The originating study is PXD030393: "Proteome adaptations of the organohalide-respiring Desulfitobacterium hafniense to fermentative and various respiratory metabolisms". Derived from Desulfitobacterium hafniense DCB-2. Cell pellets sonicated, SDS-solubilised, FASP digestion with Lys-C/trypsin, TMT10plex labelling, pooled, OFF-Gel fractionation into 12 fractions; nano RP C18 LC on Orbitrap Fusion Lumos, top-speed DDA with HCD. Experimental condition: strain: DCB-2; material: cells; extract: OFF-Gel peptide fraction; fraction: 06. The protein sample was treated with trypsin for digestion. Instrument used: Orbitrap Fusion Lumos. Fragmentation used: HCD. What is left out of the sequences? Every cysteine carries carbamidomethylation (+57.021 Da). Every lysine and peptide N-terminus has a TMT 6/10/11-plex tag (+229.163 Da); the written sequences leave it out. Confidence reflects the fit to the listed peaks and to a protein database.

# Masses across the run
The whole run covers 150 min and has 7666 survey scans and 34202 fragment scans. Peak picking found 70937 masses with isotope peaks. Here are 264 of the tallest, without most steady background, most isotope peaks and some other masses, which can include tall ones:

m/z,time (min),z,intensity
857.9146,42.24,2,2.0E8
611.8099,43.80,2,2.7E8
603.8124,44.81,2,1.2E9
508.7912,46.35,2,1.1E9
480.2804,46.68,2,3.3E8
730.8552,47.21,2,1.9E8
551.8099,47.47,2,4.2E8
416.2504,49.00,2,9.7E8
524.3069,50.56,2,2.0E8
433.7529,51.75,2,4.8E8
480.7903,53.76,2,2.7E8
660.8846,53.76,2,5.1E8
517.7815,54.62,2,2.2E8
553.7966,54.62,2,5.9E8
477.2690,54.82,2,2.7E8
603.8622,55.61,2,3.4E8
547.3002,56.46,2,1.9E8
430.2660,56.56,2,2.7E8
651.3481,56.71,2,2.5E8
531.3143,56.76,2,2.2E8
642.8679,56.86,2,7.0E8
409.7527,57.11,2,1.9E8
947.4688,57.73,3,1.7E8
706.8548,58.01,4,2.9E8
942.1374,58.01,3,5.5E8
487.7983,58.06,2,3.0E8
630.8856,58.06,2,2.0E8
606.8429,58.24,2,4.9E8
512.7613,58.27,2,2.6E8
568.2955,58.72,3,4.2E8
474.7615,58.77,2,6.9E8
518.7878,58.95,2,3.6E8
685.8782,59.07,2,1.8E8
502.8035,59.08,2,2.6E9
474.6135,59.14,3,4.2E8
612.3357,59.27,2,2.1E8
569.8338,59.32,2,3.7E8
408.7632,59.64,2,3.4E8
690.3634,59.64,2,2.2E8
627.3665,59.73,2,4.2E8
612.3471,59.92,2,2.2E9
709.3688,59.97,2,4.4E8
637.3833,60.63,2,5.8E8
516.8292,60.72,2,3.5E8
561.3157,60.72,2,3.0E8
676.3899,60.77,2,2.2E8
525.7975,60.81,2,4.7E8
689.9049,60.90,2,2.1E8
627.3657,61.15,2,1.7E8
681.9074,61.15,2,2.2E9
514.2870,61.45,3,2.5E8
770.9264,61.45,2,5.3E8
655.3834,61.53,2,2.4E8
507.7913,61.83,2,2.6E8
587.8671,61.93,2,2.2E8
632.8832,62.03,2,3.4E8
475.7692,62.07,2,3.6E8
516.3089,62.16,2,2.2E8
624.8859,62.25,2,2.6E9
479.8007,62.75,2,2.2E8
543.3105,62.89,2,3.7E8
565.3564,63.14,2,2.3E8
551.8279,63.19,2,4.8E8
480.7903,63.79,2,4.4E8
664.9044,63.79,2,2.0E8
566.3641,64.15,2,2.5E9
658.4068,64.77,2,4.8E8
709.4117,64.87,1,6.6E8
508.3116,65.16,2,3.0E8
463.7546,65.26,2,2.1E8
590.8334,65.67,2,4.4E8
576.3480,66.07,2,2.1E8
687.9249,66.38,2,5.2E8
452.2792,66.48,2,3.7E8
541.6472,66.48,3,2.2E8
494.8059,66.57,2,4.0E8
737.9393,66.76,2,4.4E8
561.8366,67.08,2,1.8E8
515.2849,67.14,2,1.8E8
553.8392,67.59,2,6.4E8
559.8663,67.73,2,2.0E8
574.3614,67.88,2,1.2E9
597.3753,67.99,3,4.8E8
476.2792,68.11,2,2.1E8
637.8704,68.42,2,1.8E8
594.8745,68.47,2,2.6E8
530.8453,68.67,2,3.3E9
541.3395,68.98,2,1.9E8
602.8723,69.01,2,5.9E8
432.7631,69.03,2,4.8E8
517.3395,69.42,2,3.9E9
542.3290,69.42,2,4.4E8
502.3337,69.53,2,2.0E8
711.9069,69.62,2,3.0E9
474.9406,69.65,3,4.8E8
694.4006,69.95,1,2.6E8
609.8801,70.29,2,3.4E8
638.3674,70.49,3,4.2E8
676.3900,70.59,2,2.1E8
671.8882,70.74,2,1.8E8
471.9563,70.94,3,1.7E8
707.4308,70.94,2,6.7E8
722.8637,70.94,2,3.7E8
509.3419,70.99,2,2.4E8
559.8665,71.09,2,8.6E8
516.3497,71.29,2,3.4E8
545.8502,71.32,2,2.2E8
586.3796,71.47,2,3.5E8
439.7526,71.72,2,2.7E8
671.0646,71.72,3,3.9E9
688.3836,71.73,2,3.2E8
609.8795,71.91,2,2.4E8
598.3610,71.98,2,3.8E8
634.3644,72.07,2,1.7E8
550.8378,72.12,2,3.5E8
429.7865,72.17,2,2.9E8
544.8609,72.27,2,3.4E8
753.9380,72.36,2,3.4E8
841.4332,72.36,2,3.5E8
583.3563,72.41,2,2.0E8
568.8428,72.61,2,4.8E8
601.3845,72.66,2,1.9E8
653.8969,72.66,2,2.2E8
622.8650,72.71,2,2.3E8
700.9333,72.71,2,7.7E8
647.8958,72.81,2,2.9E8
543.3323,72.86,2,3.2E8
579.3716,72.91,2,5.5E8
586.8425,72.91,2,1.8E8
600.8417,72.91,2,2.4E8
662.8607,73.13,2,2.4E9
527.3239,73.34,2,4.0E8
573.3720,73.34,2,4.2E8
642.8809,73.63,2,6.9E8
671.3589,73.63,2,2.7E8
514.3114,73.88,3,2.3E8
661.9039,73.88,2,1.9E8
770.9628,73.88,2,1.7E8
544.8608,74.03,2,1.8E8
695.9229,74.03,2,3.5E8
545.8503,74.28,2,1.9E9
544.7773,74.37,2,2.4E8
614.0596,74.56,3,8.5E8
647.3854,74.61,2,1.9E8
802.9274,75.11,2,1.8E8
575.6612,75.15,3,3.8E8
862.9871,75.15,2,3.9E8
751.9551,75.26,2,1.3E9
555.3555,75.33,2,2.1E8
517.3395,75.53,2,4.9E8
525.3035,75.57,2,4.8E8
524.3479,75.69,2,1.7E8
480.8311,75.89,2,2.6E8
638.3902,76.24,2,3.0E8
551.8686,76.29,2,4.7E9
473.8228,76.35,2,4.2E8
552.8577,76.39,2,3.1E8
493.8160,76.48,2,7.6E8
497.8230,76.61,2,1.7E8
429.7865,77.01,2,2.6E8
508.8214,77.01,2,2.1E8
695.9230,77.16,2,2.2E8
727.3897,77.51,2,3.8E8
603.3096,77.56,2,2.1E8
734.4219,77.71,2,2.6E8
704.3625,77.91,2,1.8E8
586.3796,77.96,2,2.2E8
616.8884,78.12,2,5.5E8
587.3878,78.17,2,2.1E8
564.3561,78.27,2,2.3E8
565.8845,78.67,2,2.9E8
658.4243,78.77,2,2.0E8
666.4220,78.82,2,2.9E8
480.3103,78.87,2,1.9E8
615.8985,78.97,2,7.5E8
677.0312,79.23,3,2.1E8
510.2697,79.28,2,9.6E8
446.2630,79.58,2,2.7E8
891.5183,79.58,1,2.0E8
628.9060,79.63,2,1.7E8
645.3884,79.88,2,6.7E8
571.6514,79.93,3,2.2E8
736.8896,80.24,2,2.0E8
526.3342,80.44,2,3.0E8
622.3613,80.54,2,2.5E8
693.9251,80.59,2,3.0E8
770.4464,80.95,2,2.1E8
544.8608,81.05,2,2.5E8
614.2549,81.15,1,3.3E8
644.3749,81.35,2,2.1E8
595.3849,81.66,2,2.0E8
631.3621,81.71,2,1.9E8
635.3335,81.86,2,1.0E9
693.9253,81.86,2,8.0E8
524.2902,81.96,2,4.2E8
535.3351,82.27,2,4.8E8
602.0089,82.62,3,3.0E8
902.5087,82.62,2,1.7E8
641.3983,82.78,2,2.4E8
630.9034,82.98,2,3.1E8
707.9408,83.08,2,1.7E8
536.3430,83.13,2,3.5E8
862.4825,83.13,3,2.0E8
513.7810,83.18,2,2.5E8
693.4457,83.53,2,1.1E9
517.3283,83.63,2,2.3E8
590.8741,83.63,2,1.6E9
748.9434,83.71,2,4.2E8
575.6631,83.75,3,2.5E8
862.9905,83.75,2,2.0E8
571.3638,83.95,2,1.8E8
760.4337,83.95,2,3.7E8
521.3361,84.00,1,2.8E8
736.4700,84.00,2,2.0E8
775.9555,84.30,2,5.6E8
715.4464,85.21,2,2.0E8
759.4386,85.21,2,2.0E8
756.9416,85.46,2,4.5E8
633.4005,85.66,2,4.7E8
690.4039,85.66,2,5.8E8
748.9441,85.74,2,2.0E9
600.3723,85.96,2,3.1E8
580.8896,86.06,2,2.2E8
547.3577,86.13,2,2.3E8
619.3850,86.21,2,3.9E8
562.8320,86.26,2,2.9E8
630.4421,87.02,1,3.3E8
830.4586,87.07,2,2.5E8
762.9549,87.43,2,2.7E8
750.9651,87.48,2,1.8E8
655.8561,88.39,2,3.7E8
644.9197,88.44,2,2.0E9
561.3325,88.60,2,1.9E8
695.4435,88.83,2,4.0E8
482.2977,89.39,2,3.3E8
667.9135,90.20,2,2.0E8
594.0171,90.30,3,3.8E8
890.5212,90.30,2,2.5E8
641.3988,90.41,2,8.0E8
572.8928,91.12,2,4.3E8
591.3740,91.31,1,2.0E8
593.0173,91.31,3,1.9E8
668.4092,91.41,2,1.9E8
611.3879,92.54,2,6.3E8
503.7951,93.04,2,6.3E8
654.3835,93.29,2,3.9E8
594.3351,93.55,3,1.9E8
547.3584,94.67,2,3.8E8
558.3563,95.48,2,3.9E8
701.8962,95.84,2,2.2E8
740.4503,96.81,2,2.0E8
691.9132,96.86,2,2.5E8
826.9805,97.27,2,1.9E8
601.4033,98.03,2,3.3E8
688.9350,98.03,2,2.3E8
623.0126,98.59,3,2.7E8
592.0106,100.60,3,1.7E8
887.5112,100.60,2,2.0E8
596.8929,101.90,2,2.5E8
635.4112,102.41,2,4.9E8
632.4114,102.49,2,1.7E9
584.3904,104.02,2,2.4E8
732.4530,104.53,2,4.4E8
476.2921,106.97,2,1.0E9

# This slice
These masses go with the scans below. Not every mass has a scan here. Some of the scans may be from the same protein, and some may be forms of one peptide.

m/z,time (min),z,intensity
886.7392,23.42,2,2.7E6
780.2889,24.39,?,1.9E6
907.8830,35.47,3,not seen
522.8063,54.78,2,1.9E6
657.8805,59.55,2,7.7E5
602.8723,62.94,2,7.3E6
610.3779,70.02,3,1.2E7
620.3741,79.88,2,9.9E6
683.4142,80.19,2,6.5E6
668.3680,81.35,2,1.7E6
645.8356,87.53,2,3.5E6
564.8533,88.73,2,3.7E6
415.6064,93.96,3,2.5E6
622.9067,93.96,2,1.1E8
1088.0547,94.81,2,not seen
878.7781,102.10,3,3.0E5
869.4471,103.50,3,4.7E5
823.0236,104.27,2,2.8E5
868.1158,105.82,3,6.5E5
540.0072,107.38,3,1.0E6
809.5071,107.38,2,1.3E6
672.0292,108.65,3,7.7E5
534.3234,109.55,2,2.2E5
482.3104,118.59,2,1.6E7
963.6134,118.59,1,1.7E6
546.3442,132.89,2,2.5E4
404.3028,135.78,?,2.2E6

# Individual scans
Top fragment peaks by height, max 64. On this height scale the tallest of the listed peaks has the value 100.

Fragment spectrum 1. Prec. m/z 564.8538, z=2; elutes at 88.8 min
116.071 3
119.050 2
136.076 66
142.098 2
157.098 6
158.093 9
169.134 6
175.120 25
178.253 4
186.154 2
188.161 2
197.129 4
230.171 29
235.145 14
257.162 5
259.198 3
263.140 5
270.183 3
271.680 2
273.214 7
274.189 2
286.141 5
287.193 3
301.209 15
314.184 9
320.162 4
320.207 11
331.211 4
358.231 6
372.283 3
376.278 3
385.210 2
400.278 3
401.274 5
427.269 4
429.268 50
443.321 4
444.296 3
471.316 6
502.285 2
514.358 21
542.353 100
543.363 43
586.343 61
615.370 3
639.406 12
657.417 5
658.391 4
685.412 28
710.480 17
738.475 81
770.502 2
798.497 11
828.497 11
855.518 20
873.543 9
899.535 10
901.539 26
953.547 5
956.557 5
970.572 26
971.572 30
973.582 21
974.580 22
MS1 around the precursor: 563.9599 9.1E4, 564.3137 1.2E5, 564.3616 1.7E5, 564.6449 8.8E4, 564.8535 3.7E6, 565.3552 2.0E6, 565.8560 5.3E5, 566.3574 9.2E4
Peptide matches:
1) AGLDVLGVR | 99%
Peak identities:
m/z 175.120: y1
m/z 274.189: y2
m/z 331.211: y3
m/z 444.296: y4
m/z 543.363: y5
m/z 658.391: y6
m/z 828.497: y8
m/z 301.209: b1
m/z 358.231: b2
m/z 471.316: b3
m/z 586.343: b4
m/z 685.412: b5
m/z 798.497: b6
m/z 855.518: b7
m/z 158.093: y1-NH3
m/z 257.162: y2-NH3
m/z 314.184: y3-NH3
m/z 427.269: y4-NH3
m/z 273.214: a1
m/z 443.321: a3
m/z 657.417: a5
m/z 770.502: a6
m/z 270.183: internal-VLG
m/z 286.141: internal-GLD
m/z 385.210: internal-GLDV
m/z 230.171: cleaved tag

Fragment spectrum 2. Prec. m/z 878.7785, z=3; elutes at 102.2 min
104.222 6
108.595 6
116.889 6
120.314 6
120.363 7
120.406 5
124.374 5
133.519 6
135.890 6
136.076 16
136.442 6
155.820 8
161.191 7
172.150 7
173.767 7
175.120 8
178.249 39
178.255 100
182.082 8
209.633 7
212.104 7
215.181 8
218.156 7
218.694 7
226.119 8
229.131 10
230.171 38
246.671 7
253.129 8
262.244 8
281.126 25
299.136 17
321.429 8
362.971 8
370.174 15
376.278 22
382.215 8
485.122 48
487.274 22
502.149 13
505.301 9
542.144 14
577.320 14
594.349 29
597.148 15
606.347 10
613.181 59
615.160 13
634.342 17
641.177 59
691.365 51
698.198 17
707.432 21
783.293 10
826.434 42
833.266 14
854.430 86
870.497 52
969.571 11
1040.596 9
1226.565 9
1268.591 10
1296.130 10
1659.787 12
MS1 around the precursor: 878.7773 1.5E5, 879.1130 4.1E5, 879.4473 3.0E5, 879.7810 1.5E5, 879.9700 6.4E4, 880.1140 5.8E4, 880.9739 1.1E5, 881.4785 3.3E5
Peptide matches:
1) EQFGYPGGCAPSNAVYLW(diox)K | 90%
Peak identities:
m/z 376.278: y1
m/z 594.349: y2
m/z 707.432: y3
m/z 870.497: y4
m/z 969.571: y5
m/z 1040.596: y6
m/z 487.274: b2
m/z 634.342: b3
m/z 691.365: b4
m/z 854.430: b5
m/z 577.320: y2-NH3
m/z 606.347: a3
m/z 826.434: a5
m/z 212.104: internal-PGG
m/z 281.126: internal-PSN-H2O
m/z 299.136: internal-PSN
m/z 370.174: internal-APSN
m/z 136.076: immonium Y
m/z 230.171: cleaved tag

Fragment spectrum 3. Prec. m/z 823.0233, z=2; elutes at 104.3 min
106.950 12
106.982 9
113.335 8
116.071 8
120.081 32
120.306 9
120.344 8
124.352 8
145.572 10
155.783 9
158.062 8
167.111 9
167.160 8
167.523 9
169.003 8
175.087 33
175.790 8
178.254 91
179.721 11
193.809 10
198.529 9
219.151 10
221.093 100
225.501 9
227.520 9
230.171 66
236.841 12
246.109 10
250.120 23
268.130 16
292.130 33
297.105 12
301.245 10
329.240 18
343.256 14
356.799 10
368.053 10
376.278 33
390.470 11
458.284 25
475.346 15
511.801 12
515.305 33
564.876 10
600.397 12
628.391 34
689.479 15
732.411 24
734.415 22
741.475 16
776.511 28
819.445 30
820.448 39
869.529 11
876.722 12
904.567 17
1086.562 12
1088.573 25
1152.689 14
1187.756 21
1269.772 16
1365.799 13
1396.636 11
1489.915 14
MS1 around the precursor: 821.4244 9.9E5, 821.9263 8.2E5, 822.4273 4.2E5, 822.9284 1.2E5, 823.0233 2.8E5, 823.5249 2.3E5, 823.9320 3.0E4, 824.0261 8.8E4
Peptide matches:
1) VEGILQSTLVK | 99%
Peak identities:
m/z 376.278: y1
m/z 475.346: y2
m/z 689.479: y4
m/z 776.511: y5
m/z 904.567: y6
m/z 1187.756: y9
m/z 329.240: b1
m/z 458.284: b2
m/z 515.305: b3
m/z 628.391: b4
m/z 741.475: b5
m/z 869.529: b6
m/z 1269.772: b10
m/z 1152.689: b9-H2O
m/z 301.245: a1
m/z 600.397: a4
m/z 230.171: cleaved tag

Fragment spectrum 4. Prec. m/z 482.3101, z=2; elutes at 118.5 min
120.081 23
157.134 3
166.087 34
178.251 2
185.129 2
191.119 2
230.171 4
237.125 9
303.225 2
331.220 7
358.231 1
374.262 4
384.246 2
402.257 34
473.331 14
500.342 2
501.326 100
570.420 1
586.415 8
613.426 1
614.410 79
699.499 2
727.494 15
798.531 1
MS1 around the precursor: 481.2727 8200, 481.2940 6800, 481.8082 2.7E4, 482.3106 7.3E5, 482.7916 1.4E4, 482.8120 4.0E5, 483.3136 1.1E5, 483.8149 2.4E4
Peptide matches:
1) TAVILAF | 99%
Peak identities:
m/z 166.087: y1
m/z 237.125: y2
m/z 331.220: b1
m/z 402.257: b2
m/z 501.326: b3
m/z 614.410: b4
m/z 727.494: b5
m/z 798.531: b6
m/z 384.246: b2-H2O
m/z 303.225: a1
m/z 374.262: a2
m/z 473.331: a3
m/z 586.415: a4
m/z 699.499: a5
m/z 157.134: internal-LA-CO
m/z 185.129: internal-LA
m/z 120.081: immonium F
m/z 230.171: cleaved tag

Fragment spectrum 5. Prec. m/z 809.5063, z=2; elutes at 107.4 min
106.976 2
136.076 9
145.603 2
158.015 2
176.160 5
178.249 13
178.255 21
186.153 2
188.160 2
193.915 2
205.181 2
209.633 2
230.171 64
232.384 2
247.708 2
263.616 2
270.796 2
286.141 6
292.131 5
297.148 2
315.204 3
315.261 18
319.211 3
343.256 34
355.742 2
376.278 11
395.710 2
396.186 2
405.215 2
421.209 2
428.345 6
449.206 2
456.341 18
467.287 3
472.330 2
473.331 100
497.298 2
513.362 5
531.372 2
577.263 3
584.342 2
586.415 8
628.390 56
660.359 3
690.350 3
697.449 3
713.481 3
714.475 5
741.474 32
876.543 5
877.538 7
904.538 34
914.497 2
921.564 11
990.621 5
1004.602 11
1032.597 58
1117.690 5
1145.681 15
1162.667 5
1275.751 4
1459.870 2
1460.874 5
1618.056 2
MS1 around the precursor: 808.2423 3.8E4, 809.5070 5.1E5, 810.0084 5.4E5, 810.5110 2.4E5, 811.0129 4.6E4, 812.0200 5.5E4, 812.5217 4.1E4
Peptide matches:
1) LIGDLYQIPK | 99%
Peak identities:
m/z 376.278: y1
m/z 473.331: y2
m/z 586.415: y3
m/z 714.475: y4
m/z 877.538: y5
m/z 990.621: y6
m/z 1162.667: y8
m/z 1275.751: y9
m/z 343.256: b1
m/z 456.341: b2
m/z 513.362: b3
m/z 628.390: b4
m/z 741.474: b5
m/z 904.538: b6
m/z 1032.597: b7
m/z 1145.681: b8
m/z 697.449: y4-NH3
m/z 315.261: a1
m/z 428.345: a2
m/z 713.481: a5
m/z 876.543: a6
m/z 1004.602: a7
m/z 1117.690: a8
m/z 286.141: internal-IGD
m/z 292.131: internal-YQ
m/z 405.215: internal-LYQ
m/z 449.206: internal-GDLY
m/z 136.076: immonium Y
m/z 230.171: cleaved tag

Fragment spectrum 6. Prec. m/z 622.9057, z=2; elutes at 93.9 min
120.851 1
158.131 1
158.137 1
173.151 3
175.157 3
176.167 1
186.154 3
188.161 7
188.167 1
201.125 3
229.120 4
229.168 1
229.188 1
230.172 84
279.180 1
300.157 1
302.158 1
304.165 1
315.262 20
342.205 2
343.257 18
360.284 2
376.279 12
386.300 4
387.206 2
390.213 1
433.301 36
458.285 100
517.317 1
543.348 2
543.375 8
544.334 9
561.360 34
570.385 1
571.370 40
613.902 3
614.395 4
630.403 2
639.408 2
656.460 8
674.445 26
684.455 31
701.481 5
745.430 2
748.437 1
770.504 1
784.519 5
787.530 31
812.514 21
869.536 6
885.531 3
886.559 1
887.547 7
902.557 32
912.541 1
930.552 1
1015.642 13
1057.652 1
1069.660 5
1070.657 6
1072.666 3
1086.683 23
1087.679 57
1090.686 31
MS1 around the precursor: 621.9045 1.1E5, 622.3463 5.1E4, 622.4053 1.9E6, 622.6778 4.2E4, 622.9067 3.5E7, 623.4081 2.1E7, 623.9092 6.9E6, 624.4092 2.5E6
Peptide matches:
1) IDLLQGK | 99%
Peak identities:
m/z 376.279: y1
m/z 433.301: y2
m/z 561.360: y3
m/z 674.445: y4
m/z 787.530: y5
m/z 902.557: y6
m/z 343.257: b1
m/z 458.285: b2
m/z 571.370: b3
m/z 684.455: b4
m/z 812.514: b5
m/z 869.536: b6
m/z 543.348: y3-H2O
m/z 544.334: y3-NH3
m/z 770.504: y5-NH3
m/z 885.531: y6-NH3
m/z 315.262: a1
m/z 543.375: a3
m/z 656.460: a4
m/z 784.519: a5
m/z 613.902: prec-H2O++
m/z 614.395: prec-NH3++
m/z 201.125: internal-DL-CO
m/z 229.120: internal-DL
m/z 342.205: internal-DLL
m/z 230.172: cleaved tag

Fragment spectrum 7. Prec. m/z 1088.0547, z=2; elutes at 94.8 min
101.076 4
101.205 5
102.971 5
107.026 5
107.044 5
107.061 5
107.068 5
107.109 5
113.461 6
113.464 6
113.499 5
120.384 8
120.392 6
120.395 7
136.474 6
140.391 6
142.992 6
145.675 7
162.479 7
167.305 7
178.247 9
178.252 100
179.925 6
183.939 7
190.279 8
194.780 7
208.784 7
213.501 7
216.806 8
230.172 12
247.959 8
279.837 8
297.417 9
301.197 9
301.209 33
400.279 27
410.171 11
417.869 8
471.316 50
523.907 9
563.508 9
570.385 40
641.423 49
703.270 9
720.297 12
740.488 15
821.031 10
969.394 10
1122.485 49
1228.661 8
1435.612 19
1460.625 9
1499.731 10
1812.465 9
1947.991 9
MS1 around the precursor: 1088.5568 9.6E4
Peptide matches:
1) AVAVAVPTDAFPSPCGACR | 90%
Peak identities:
m/z 720.297: y6
m/z 1122.485: y10
m/z 1435.612: y13
m/z 301.209: b1
m/z 400.279: b2
m/z 471.316: b3
m/z 570.385: b4
m/z 641.423: b5
m/z 740.488: b6
m/z 703.270: y6-NH3
m/z 230.172: cleaved tag

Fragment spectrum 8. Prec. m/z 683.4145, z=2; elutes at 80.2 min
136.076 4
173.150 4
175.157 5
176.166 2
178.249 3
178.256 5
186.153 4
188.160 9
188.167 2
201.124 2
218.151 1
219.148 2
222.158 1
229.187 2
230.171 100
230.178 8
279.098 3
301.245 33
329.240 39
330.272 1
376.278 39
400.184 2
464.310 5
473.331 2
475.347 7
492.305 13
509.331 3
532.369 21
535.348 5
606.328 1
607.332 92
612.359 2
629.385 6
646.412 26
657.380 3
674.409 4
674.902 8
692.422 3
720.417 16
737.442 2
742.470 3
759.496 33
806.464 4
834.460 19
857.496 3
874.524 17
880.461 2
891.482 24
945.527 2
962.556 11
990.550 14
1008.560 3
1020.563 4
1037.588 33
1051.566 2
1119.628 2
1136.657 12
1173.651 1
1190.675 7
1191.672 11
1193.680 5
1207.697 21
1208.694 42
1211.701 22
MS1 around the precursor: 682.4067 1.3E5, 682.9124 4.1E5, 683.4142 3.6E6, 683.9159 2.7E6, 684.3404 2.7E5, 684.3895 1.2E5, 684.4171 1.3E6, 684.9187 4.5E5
Peptide matches:
1) VYDINGVK | 99%
Peak identities:
m/z 376.278: y1
m/z 475.347: y2
m/z 532.369: y3
m/z 646.412: y4
m/z 759.496: y5
m/z 874.524: y6
m/z 1037.588: y7
m/z 329.240: b1
m/z 492.305: b2
m/z 607.332: b3
m/z 720.417: b4
m/z 834.460: b5
m/z 891.482: b6
m/z 990.550: b7
m/z 629.385: y4-NH3
m/z 742.470: y5-NH3
m/z 857.496: y6-NH3
m/z 1020.563: y7-NH3
m/z 301.245: a1
m/z 464.310: a2
m/z 692.422: a4
m/z 806.464: a5
m/z 962.556: a7
m/z 674.409: prec-H2O++
m/z 674.902: prec-NH3++
m/z 279.098: internal-YD
m/z 400.184: internal-DING
m/z 136.076: immonium Y
m/z 230.171: cleaved tag

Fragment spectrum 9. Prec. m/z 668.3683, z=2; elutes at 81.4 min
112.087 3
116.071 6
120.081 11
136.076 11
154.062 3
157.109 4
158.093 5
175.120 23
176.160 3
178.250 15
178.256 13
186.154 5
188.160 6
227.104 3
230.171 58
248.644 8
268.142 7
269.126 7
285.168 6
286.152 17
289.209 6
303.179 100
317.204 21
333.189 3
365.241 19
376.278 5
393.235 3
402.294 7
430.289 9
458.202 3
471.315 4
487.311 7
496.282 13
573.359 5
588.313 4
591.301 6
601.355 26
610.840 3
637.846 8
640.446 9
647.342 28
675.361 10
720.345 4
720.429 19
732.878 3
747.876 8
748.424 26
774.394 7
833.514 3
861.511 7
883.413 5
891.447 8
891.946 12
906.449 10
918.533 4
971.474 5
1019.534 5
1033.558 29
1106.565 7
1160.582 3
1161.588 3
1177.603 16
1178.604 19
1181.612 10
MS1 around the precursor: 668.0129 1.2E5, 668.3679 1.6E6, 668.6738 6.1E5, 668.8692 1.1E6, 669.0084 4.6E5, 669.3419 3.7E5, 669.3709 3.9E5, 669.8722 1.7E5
Peptide matches:
1) SIGNFIGDQR | 99%
Peak identities:
m/z 175.120: y1
m/z 303.179: y2
m/z 588.313: y5
m/z 906.449: y8
m/z 1019.534: y9
m/z 317.204: b1
m/z 430.289: b2
m/z 487.311: b3
m/z 601.355: b4
m/z 748.424: b5
m/z 861.511: b6
m/z 918.533: b7
m/z 1033.558: b8
m/z 157.109: y1-H2O
m/z 158.093: y1-NH3
m/z 285.168: y2-H2O
m/z 286.152: y2-NH3
m/z 458.202: y4-NH3
m/z 289.209: a1
m/z 402.294: a2
m/z 573.359: a4
m/z 720.429: a5
m/z 833.514: a6
m/z 112.087: immonium R-NH3
m/z 120.081: immonium F
m/z 230.171: cleaved tag

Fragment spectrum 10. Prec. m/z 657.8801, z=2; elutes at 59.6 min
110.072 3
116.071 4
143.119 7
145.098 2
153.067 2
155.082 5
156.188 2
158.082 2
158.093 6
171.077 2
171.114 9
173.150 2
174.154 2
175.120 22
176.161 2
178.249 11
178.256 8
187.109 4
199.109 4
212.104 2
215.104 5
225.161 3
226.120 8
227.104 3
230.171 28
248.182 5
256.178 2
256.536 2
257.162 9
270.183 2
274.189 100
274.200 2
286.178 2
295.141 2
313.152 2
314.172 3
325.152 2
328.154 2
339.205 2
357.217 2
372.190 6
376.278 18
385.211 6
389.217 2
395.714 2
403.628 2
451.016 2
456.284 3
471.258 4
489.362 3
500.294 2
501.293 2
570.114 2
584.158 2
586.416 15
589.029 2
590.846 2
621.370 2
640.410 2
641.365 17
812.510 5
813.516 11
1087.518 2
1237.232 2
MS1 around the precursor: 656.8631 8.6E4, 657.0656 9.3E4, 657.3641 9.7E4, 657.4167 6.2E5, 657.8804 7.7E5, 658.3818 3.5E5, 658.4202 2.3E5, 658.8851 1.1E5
Peptide matches: unknown

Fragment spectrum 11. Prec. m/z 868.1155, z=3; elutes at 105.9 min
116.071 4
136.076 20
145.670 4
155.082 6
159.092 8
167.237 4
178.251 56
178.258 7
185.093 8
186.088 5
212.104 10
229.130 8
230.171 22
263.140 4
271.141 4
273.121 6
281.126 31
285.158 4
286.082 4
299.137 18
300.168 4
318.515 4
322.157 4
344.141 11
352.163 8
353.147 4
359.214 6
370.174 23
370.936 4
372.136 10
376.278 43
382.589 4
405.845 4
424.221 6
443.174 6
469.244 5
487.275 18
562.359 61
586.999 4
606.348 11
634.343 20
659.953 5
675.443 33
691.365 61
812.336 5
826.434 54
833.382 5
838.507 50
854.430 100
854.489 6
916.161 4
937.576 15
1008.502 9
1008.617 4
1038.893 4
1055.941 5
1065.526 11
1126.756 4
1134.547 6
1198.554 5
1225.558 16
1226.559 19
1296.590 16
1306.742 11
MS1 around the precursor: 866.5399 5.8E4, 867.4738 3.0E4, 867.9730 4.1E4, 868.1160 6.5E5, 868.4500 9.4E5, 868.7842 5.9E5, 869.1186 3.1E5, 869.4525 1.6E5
Relative to scan 2, this peptide measures about 31.99 Da lighter. Shared peaks include scan 2's b2, b3, b4, b5 and y1. Moved by the same mass: scan 2's y2 to 562.359, y3 to 675.443, y4 to 838.507, y5 to 937.576, y6 to 1008.617.
Peptide matches:
1) EQFGYPGGCAPSNAVYLWK | 99%
Peak identities:
m/z 376.278: y1
m/z 562.359: y2
m/z 675.443: y3
m/z 838.507: y4
m/z 937.576: y5
m/z 1008.617: y6
m/z 1306.742: y9
m/z 826.434: y13++
m/z 359.214: b1
m/z 487.275: b2
m/z 634.343: b3
m/z 691.365: b4
m/z 854.430: b5
m/z 1008.502: b7
m/z 1065.526: b8
m/z 1225.558: b9
m/z 1296.590: b10
m/z 606.348: a3
m/z 155.082: internal-PG
m/z 185.093: internal-PS
m/z 186.088: internal-NA
m/z 212.104: internal-PGG
m/z 263.140: internal-VY
m/z 273.121: internal-SNA
m/z 281.126: internal-PSN-H2O
m/z 285.158: internal-NAV
m/z 299.137: internal-PSN
m/z 370.174: internal-APSN
m/z 372.136: internal-PGGC
m/z 443.174: internal-PGGCA
m/z 469.244: internal-PSNAV
m/z 136.076: immonium Y
m/z 159.092: immonium W
m/z 230.171: cleaved tag
m/z 1226.559: b9 isotope

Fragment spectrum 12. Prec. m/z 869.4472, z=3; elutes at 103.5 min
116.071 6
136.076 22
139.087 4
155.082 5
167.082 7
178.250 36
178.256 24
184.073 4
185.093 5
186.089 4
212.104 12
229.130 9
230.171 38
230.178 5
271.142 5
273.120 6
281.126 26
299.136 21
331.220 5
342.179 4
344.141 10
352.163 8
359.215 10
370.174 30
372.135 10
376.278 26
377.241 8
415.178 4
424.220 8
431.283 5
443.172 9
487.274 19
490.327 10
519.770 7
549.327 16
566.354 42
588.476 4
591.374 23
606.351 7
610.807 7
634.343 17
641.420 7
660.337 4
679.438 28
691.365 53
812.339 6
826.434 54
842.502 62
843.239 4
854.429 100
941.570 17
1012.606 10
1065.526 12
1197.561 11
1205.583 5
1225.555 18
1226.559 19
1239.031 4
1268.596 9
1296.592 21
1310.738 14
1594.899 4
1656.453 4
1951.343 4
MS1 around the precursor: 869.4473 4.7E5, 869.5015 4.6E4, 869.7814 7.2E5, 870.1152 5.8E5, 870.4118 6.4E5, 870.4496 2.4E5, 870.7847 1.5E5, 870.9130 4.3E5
Compared with scan 11, this peptide measures about 4.00 Da heavier. Shared peaks include that scan's b2, b3, b4, b5, b8, b9, b10 and y1. Moved by the same mass: scan 11's y2 to 566.354, y3 to 679.438, y4 to 842.502, y5 to 941.570, y6 to 1012.606.
Peptide matches:
1) EQFGYPGGCAPSNAVYLW(kyn)K | 90%
Peak identities:
m/z 376.278: y1
m/z 566.354: y2
m/z 679.438: y3
m/z 842.502: y4
m/z 941.570: y5
m/z 1012.606: y6
m/z 1310.738: y9
m/z 359.215: b1
m/z 487.274: b2
m/z 634.343: b3
m/z 691.365: b4
m/z 854.429: b5
m/z 1065.526: b8
m/z 1225.555: b9
m/z 1296.592: b10
m/z 549.327: y2-NH3
m/z 331.220: a1
m/z 606.351: a3
m/z 826.434: a5
m/z 1197.561: a9
m/z 1268.596: a10
m/z 155.082: internal-PG
m/z 167.082: internal-PS-H2O
m/z 185.093: internal-PS
m/z 186.089: internal-NA
m/z 212.104: internal-PGG
m/z 273.120: internal-SNA
m/z 281.126: internal-PSN-H2O
m/z 299.136: internal-PSN
m/z 370.174: internal-APSN
m/z 372.135: internal-PGGC
m/z 443.172: internal-PGGCA
m/z 136.076: immonium Y
m/z 230.171: cleaved tag
m/z 1226.559: b9 isotope

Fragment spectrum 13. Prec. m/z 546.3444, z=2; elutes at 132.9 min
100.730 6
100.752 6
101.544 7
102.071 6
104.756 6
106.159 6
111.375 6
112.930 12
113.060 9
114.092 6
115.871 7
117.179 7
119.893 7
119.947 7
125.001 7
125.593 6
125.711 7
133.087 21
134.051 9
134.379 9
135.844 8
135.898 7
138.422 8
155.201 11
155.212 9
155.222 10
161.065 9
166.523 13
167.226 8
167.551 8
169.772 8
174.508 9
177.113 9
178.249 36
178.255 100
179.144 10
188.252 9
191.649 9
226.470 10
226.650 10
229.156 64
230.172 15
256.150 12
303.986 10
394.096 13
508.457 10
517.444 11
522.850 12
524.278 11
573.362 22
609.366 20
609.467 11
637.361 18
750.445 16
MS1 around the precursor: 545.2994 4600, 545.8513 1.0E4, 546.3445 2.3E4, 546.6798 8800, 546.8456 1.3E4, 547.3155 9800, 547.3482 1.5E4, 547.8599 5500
Peptide matches:
1) FM(ox)LLLPL | 95%
Peak identities:
m/z 229.156: y2
m/z 524.278: b2
m/z 637.361: b3
m/z 750.445: b4
m/z 114.092: y1-H2O
m/z 573.362: b3-CH4SO
m/z 609.366: a3
m/z 230.172: cleaved tag

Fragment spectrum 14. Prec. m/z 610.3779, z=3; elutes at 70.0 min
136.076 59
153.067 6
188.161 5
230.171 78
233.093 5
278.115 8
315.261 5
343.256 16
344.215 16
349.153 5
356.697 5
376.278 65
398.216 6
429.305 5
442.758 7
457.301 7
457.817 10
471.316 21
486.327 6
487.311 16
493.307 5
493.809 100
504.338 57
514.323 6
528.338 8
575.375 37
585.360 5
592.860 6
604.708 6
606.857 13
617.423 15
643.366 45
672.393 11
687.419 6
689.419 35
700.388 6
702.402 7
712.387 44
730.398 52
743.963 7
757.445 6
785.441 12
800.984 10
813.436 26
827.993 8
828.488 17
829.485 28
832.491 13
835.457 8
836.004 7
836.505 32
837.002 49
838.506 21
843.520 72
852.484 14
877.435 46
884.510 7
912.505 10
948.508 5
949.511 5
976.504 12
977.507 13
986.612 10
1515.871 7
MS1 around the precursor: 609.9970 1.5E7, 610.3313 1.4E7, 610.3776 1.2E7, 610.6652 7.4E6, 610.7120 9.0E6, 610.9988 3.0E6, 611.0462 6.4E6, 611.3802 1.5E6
Peptide matches:
1) NLGKDPEIQK | 99%
Peak identities:
m/z 376.278: y1
m/z 504.338: y2
m/z 617.423: y3
m/z 843.520: y5
m/z 344.215: b1
m/z 457.301: b2
m/z 514.323: b3
m/z 986.612: b5
m/z 493.809: b5++
m/z 606.857: b7++
m/z 487.311: y2-NH3
m/z 429.305: a2
m/z 486.327: a3
m/z 604.708: prec-NH3+++
m/z 230.171: cleaved tag
Likely also present: LQGDSM(ox)VYNAQK [z=3] - b2 471.316, b3 528.338, y3 575.375, b4 643.366, y4 689.419, b5 730.398, y5 852.484, b6 877.435, b7 976.504

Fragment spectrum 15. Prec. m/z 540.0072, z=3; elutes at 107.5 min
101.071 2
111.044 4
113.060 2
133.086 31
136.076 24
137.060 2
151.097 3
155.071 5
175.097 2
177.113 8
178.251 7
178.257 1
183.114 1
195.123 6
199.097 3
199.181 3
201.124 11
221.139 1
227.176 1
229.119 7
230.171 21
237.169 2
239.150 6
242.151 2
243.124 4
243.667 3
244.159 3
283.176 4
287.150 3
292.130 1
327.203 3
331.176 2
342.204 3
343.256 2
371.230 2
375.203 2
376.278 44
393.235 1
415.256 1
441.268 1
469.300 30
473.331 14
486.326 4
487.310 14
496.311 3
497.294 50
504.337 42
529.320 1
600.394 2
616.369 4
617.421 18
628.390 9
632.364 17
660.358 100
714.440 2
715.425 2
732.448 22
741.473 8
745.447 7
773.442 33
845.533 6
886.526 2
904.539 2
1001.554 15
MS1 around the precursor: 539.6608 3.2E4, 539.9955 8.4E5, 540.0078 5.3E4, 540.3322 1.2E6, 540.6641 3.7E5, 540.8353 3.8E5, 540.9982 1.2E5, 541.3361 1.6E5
The same neutral mass as scan 5, at another charge and at about the same time. Shared peaks include that scan's b1, b4, b5, b6, y1 and y2.
Peptide matches:
1) LIGDLYQIPK | 99%
Peak identities:
m/z 376.278: y1
m/z 473.331: y2
m/z 237.169: y2++
m/z 343.256: b1
m/z 628.390: b4
m/z 741.473: b5
m/z 904.539: b6
m/z 886.526: b6-H2O
m/z 600.394: a4
m/z 101.071: immonium Q
m/z 136.076: immonium Y
m/z 230.171: cleaved tag

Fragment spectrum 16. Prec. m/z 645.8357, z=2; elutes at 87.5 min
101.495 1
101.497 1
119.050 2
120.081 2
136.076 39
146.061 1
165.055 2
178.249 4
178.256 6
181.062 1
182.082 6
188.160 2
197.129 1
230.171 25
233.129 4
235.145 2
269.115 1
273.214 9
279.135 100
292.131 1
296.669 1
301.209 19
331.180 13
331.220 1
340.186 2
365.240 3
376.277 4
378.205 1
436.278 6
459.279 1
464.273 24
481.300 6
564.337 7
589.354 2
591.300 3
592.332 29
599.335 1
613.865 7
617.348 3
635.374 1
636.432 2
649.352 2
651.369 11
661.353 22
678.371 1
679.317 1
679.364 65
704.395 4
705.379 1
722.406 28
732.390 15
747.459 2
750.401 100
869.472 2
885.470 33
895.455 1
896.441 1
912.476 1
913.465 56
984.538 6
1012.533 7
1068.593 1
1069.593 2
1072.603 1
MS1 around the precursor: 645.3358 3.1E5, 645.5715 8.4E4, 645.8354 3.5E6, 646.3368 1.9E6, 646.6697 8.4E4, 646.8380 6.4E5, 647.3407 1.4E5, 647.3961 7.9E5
Peptide matches:
1) AYQSAYVPY | 99%
Peak identities:
m/z 182.082: y1
m/z 279.135: y2
m/z 378.205: y3
m/z 301.209: b1
m/z 464.273: b2
m/z 592.332: b3
m/z 679.364: b4
m/z 750.401: b5
m/z 913.465: b6
m/z 1012.533: b7
m/z 661.353: b4-H2O
m/z 732.390: b5-H2O
m/z 895.455: b6-H2O
m/z 896.441: b6-NH3
m/z 273.214: a1
m/z 436.278: a2
m/z 564.337: a3
m/z 651.369: a4
m/z 722.406: a5
m/z 885.470: a6
m/z 984.538: a7
m/z 197.129: internal-VP
m/z 292.131: internal-YQ
m/z 136.076: immonium Y
m/z 230.171: cleaved tag

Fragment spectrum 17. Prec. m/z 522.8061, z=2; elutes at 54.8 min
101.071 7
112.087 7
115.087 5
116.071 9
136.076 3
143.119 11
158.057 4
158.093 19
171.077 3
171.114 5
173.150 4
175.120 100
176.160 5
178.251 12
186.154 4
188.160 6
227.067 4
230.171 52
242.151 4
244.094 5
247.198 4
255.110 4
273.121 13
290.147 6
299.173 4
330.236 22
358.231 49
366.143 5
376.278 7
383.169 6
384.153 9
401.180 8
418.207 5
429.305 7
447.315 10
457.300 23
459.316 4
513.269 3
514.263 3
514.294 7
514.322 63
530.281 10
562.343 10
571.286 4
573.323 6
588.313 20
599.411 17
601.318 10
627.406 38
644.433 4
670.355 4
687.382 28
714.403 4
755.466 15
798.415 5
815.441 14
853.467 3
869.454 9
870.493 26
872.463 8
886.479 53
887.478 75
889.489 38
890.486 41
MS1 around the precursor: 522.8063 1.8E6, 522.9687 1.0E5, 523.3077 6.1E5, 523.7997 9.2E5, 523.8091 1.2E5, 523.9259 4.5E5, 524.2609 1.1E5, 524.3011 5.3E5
Peptide matches:
1) QVGLQDR | 98%
Peak identities:
m/z 175.120: y1
m/z 290.147: y2
m/z 418.207: y3
m/z 588.313: y5
m/z 687.382: y6
m/z 358.231: b1
m/z 457.300: b2
m/z 514.322: b3
m/z 627.406: b4
m/z 755.466: b5
m/z 870.493: b6
m/z 158.093: y1-NH3
m/z 273.121: y2-NH3
m/z 401.180: y3-NH3
m/z 514.263: y4-NH3
m/z 571.286: y5-NH3
m/z 670.355: y6-NH3
m/z 853.467: b6-NH3
m/z 330.236: a1
m/z 429.305: a2
m/z 599.411: a4
m/z 514.294: prec-NH3++
m/z 143.119: internal-GL-CO
m/z 171.114: internal-GL
m/z 242.151: internal-LQ
m/z 244.094: internal-QD
m/z 299.173: internal-GLQ
m/z 101.071: immonium Q
m/z 112.087: immonium R-NH3
m/z 230.171: cleaved tag

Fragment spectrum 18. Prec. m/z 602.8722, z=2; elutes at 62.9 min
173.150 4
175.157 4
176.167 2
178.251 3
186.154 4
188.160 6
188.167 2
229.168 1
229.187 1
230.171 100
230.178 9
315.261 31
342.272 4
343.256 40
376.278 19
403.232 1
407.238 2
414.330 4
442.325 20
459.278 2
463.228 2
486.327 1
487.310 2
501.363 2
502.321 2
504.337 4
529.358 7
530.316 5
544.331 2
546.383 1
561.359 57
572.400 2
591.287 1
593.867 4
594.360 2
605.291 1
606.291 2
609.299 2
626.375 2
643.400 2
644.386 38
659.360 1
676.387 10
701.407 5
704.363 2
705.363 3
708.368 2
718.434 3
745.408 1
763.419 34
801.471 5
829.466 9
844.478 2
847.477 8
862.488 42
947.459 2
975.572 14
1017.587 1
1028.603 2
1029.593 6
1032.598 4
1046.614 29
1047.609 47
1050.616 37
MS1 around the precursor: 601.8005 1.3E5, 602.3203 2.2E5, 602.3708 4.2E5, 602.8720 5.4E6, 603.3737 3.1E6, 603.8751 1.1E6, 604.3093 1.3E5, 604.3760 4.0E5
Peptide matches:
1) IVSDGQK | 99%
Peak identities:
m/z 376.278: y1
m/z 504.337: y2
m/z 561.359: y3
m/z 676.387: y4
m/z 763.419: y5
m/z 862.488: y6
m/z 343.256: b1
m/z 442.325: b2
m/z 529.358: b3
m/z 644.386: b4
m/z 701.407: b5
m/z 829.466: b6
m/z 486.327: y2-H2O
m/z 487.310: y2-NH3
m/z 544.331: y3-NH3
m/z 659.360: y4-NH3
m/z 745.408: y5-H2O
m/z 844.478: y6-H2O
m/z 626.375: b4-H2O
m/z 315.261: a1
m/z 414.330: a2
m/z 501.363: a3
m/z 801.471: a6
m/z 593.867: prec-H2O++
m/z 594.360: prec-NH3++
m/z 230.171: cleaved tag

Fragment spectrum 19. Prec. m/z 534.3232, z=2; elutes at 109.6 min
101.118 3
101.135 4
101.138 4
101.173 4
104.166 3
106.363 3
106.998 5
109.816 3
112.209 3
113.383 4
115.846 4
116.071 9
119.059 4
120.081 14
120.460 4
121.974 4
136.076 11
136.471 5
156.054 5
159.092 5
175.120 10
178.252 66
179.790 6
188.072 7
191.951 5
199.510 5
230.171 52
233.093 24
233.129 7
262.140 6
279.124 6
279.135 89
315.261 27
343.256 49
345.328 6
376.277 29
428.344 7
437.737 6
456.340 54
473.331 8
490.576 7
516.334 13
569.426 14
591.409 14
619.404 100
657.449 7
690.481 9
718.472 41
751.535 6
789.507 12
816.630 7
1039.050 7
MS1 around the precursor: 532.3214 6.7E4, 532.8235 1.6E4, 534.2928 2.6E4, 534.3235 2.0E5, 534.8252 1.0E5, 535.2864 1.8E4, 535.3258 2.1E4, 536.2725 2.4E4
Peptide matches:
1) IIYVAPY | 90%
Peak identities:
m/z 279.135: y2
m/z 343.256: b1
m/z 456.340: b2
m/z 619.404: b3
m/z 718.472: b4
m/z 789.507: b5
m/z 315.261: a1
m/z 428.344: a2
m/z 591.409: a3
m/z 690.481: a4
m/z 136.076: immonium Y
m/z 230.171: cleaved tag

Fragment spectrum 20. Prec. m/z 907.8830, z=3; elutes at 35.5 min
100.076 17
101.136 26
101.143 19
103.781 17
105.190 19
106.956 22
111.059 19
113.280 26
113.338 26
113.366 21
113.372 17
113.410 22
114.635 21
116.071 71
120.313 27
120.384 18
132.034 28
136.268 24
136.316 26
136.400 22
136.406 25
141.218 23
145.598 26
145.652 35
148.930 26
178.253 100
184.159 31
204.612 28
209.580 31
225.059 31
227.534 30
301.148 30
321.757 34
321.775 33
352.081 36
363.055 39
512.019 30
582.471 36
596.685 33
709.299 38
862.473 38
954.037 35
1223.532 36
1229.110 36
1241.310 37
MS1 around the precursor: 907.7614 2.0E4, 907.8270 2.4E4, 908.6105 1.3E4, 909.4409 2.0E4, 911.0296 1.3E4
Peptide matches: unknown

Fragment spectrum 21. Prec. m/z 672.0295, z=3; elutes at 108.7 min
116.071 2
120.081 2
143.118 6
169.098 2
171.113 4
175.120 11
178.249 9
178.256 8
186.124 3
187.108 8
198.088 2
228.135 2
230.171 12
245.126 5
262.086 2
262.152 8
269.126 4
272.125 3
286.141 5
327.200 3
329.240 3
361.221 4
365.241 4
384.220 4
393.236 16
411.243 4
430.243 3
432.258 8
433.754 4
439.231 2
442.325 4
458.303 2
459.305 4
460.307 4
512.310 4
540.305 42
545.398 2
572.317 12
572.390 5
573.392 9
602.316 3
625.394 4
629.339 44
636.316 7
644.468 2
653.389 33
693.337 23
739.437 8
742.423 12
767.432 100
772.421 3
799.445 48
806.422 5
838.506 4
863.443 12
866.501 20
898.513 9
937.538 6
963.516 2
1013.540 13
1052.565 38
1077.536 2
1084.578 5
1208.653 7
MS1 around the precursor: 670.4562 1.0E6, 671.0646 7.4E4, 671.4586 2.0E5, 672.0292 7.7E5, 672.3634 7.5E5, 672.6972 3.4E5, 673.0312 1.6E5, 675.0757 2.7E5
Peptide matches:
1) YFLNVADVGLGGM(ox)AVSR | 99%
Peak identities:
m/z 175.120: y1
m/z 262.152: y2
m/z 361.221: y3
m/z 432.258: y4
m/z 636.316: y6
m/z 693.337: y7
m/z 806.422: y8
m/z 863.443: y9
m/z 1077.536: y11
m/z 393.236: b1
m/z 540.305: b2
m/z 653.389: b3
m/z 767.432: b4
m/z 866.501: b5
m/z 937.538: b6
m/z 1052.565: b7
m/z 1208.653: b9
m/z 245.126: y2-NH3
m/z 572.317: y6-CH4SO
m/z 629.339: y7-CH4SO
m/z 742.423: y8-CH4SO
m/z 799.445: y9-CH4SO
m/z 898.513: y10-CH4SO
m/z 1013.540: y11-CH4SO
m/z 1084.578: y12-CH4SO
m/z 365.241: a1
m/z 512.310: a2
m/z 625.394: a3
m/z 739.437: a4
m/z 838.506: a5
m/z 143.118: internal-VA-CO
m/z 169.098: internal-VS-H2O
m/z 171.113: internal-VA
m/z 187.108: internal-VS
m/z 228.135: internal-LN
m/z 262.086: internal-GGM(ox)
m/z 272.125: internal-DVG
m/z 286.141: internal-VAD
m/z 120.081: immonium F
m/z 230.171: cleaved tag

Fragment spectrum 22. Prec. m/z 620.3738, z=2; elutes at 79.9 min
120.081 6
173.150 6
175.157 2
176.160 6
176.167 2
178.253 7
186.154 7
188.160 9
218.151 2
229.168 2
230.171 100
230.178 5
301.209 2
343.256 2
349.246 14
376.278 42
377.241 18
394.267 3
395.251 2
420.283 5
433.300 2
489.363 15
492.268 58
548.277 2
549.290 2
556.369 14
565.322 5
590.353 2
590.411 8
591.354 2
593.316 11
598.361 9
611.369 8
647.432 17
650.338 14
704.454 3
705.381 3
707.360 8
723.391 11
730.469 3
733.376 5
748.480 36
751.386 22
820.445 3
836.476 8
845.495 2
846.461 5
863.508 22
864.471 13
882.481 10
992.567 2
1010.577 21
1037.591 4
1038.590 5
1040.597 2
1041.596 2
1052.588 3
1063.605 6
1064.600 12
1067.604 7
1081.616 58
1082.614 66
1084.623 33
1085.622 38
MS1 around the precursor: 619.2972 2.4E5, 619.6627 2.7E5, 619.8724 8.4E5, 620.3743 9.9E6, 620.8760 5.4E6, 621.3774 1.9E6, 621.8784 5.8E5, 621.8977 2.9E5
Peptide matches:
1) FDTGTLK | 99%
Peak identities:
m/z 376.278: y1
m/z 489.363: y2
m/z 590.411: y3
m/z 647.432: y4
m/z 748.480: y5
m/z 863.508: y6
m/z 377.241: b1
m/z 492.268: b2
m/z 593.316: b3
m/z 650.338: b4
m/z 751.386: b5
m/z 864.471: b6
m/z 730.469: y5-H2O
m/z 845.495: y6-H2O
m/z 733.376: b5-H2O
m/z 846.461: b6-H2O
m/z 349.246: a1
m/z 565.322: a3
m/z 723.391: a5
m/z 836.476: a6
m/z 611.369: prec-H2O++
m/z 120.081: immonium F
m/z 230.171: cleaved tag

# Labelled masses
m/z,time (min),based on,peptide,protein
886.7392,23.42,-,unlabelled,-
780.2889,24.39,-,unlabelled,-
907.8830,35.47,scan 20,unlabelled,-
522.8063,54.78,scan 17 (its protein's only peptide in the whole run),QVGLQDR,N-acetylmuramoyl-L-alanine amidase (B8FWI7) (rests on one peptide)
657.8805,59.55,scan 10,unlabelled,-
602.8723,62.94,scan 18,IVSDGQK,mtgA
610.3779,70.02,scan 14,NLGKDPEIQK,mtgA
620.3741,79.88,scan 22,FDTGTLK,Putative gluconeogenesis factor (B8FXW5)
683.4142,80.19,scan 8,VYDINGVK,mtgA
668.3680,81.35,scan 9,SIGNFIGDQR,Capsule synthesis protein CapA domain-containing protein (B8FWZ7)
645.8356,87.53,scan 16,AYQSAYVPY,Cytidine deaminase (B8FUL1)
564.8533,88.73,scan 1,AGLDVLGVR,Capsule synthesis protein CapA domain-containing protein (B8FWZ7)
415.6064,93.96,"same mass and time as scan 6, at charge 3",IDLLQGK,mtgA
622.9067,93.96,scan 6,IDLLQGK,mtgA
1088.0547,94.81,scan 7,AVAVAVPTDAFPSPCGACR,Cytidine deaminase (B8FUL1)
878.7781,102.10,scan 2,EQFGYPGGCAPSNAVYLW(diox)K,mtgA
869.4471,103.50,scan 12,EQFGYPGGCAPSNAVYLW(kyn)K,mtgA
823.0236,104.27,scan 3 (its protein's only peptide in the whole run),VEGILQSTLVK,VWA containing CoxE family protein (B8FT74) (rests on one peptide)
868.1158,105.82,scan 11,EQFGYPGGCAPSNAVYLWK,mtgA
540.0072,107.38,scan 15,LIGDLYQIPK,ABC transporter related (B8FV75)
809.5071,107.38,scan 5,LIGDLYQIPK,ABC transporter related (B8FV75)
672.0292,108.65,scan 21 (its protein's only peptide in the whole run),YFLNVADVGLGGM(ox)AVSR,Diacylglycerol kinase catalytic region (B8FX46) (rests on one peptide)
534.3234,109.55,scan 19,IIYVAPY,CRISPR-associated helicase Cas3 (B8FSG0)
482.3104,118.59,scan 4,TAVILAF,mtgA
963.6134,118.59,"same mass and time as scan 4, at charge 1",TAVILAF,mtgA
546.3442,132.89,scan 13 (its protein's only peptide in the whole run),FM(ox)LLLPL,histidine kinase (B8G2A4) (rests on one peptide)
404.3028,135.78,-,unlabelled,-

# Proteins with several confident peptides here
- Scans 1 and 9: 2 peptides of Capsule synthesis protein CapA domain-containing protein (Dhaf_0820, B8FWZ7). These scans cover residues 172-180 and 301-310 of its 429 residues.
- Scans 2, 4, 6, 8, 11, 12, 14 and 18: 6 peptides of [methyl-Co(III) glycine betaine-specific corrinoid protein]--tetrahydrofolate methyltransferase (mtgA, Q24SP6). These scans cover residues 10-17, 40-46, 115-124, 150-156, 167-173 and 215-233 of its 306 residues.
- Scans 7 and 16: 2 peptides of Cytidine deaminase (Dhaf_4276, B8FUL1). These scans cover residues 22-30 and 81-99 of its 139 residues.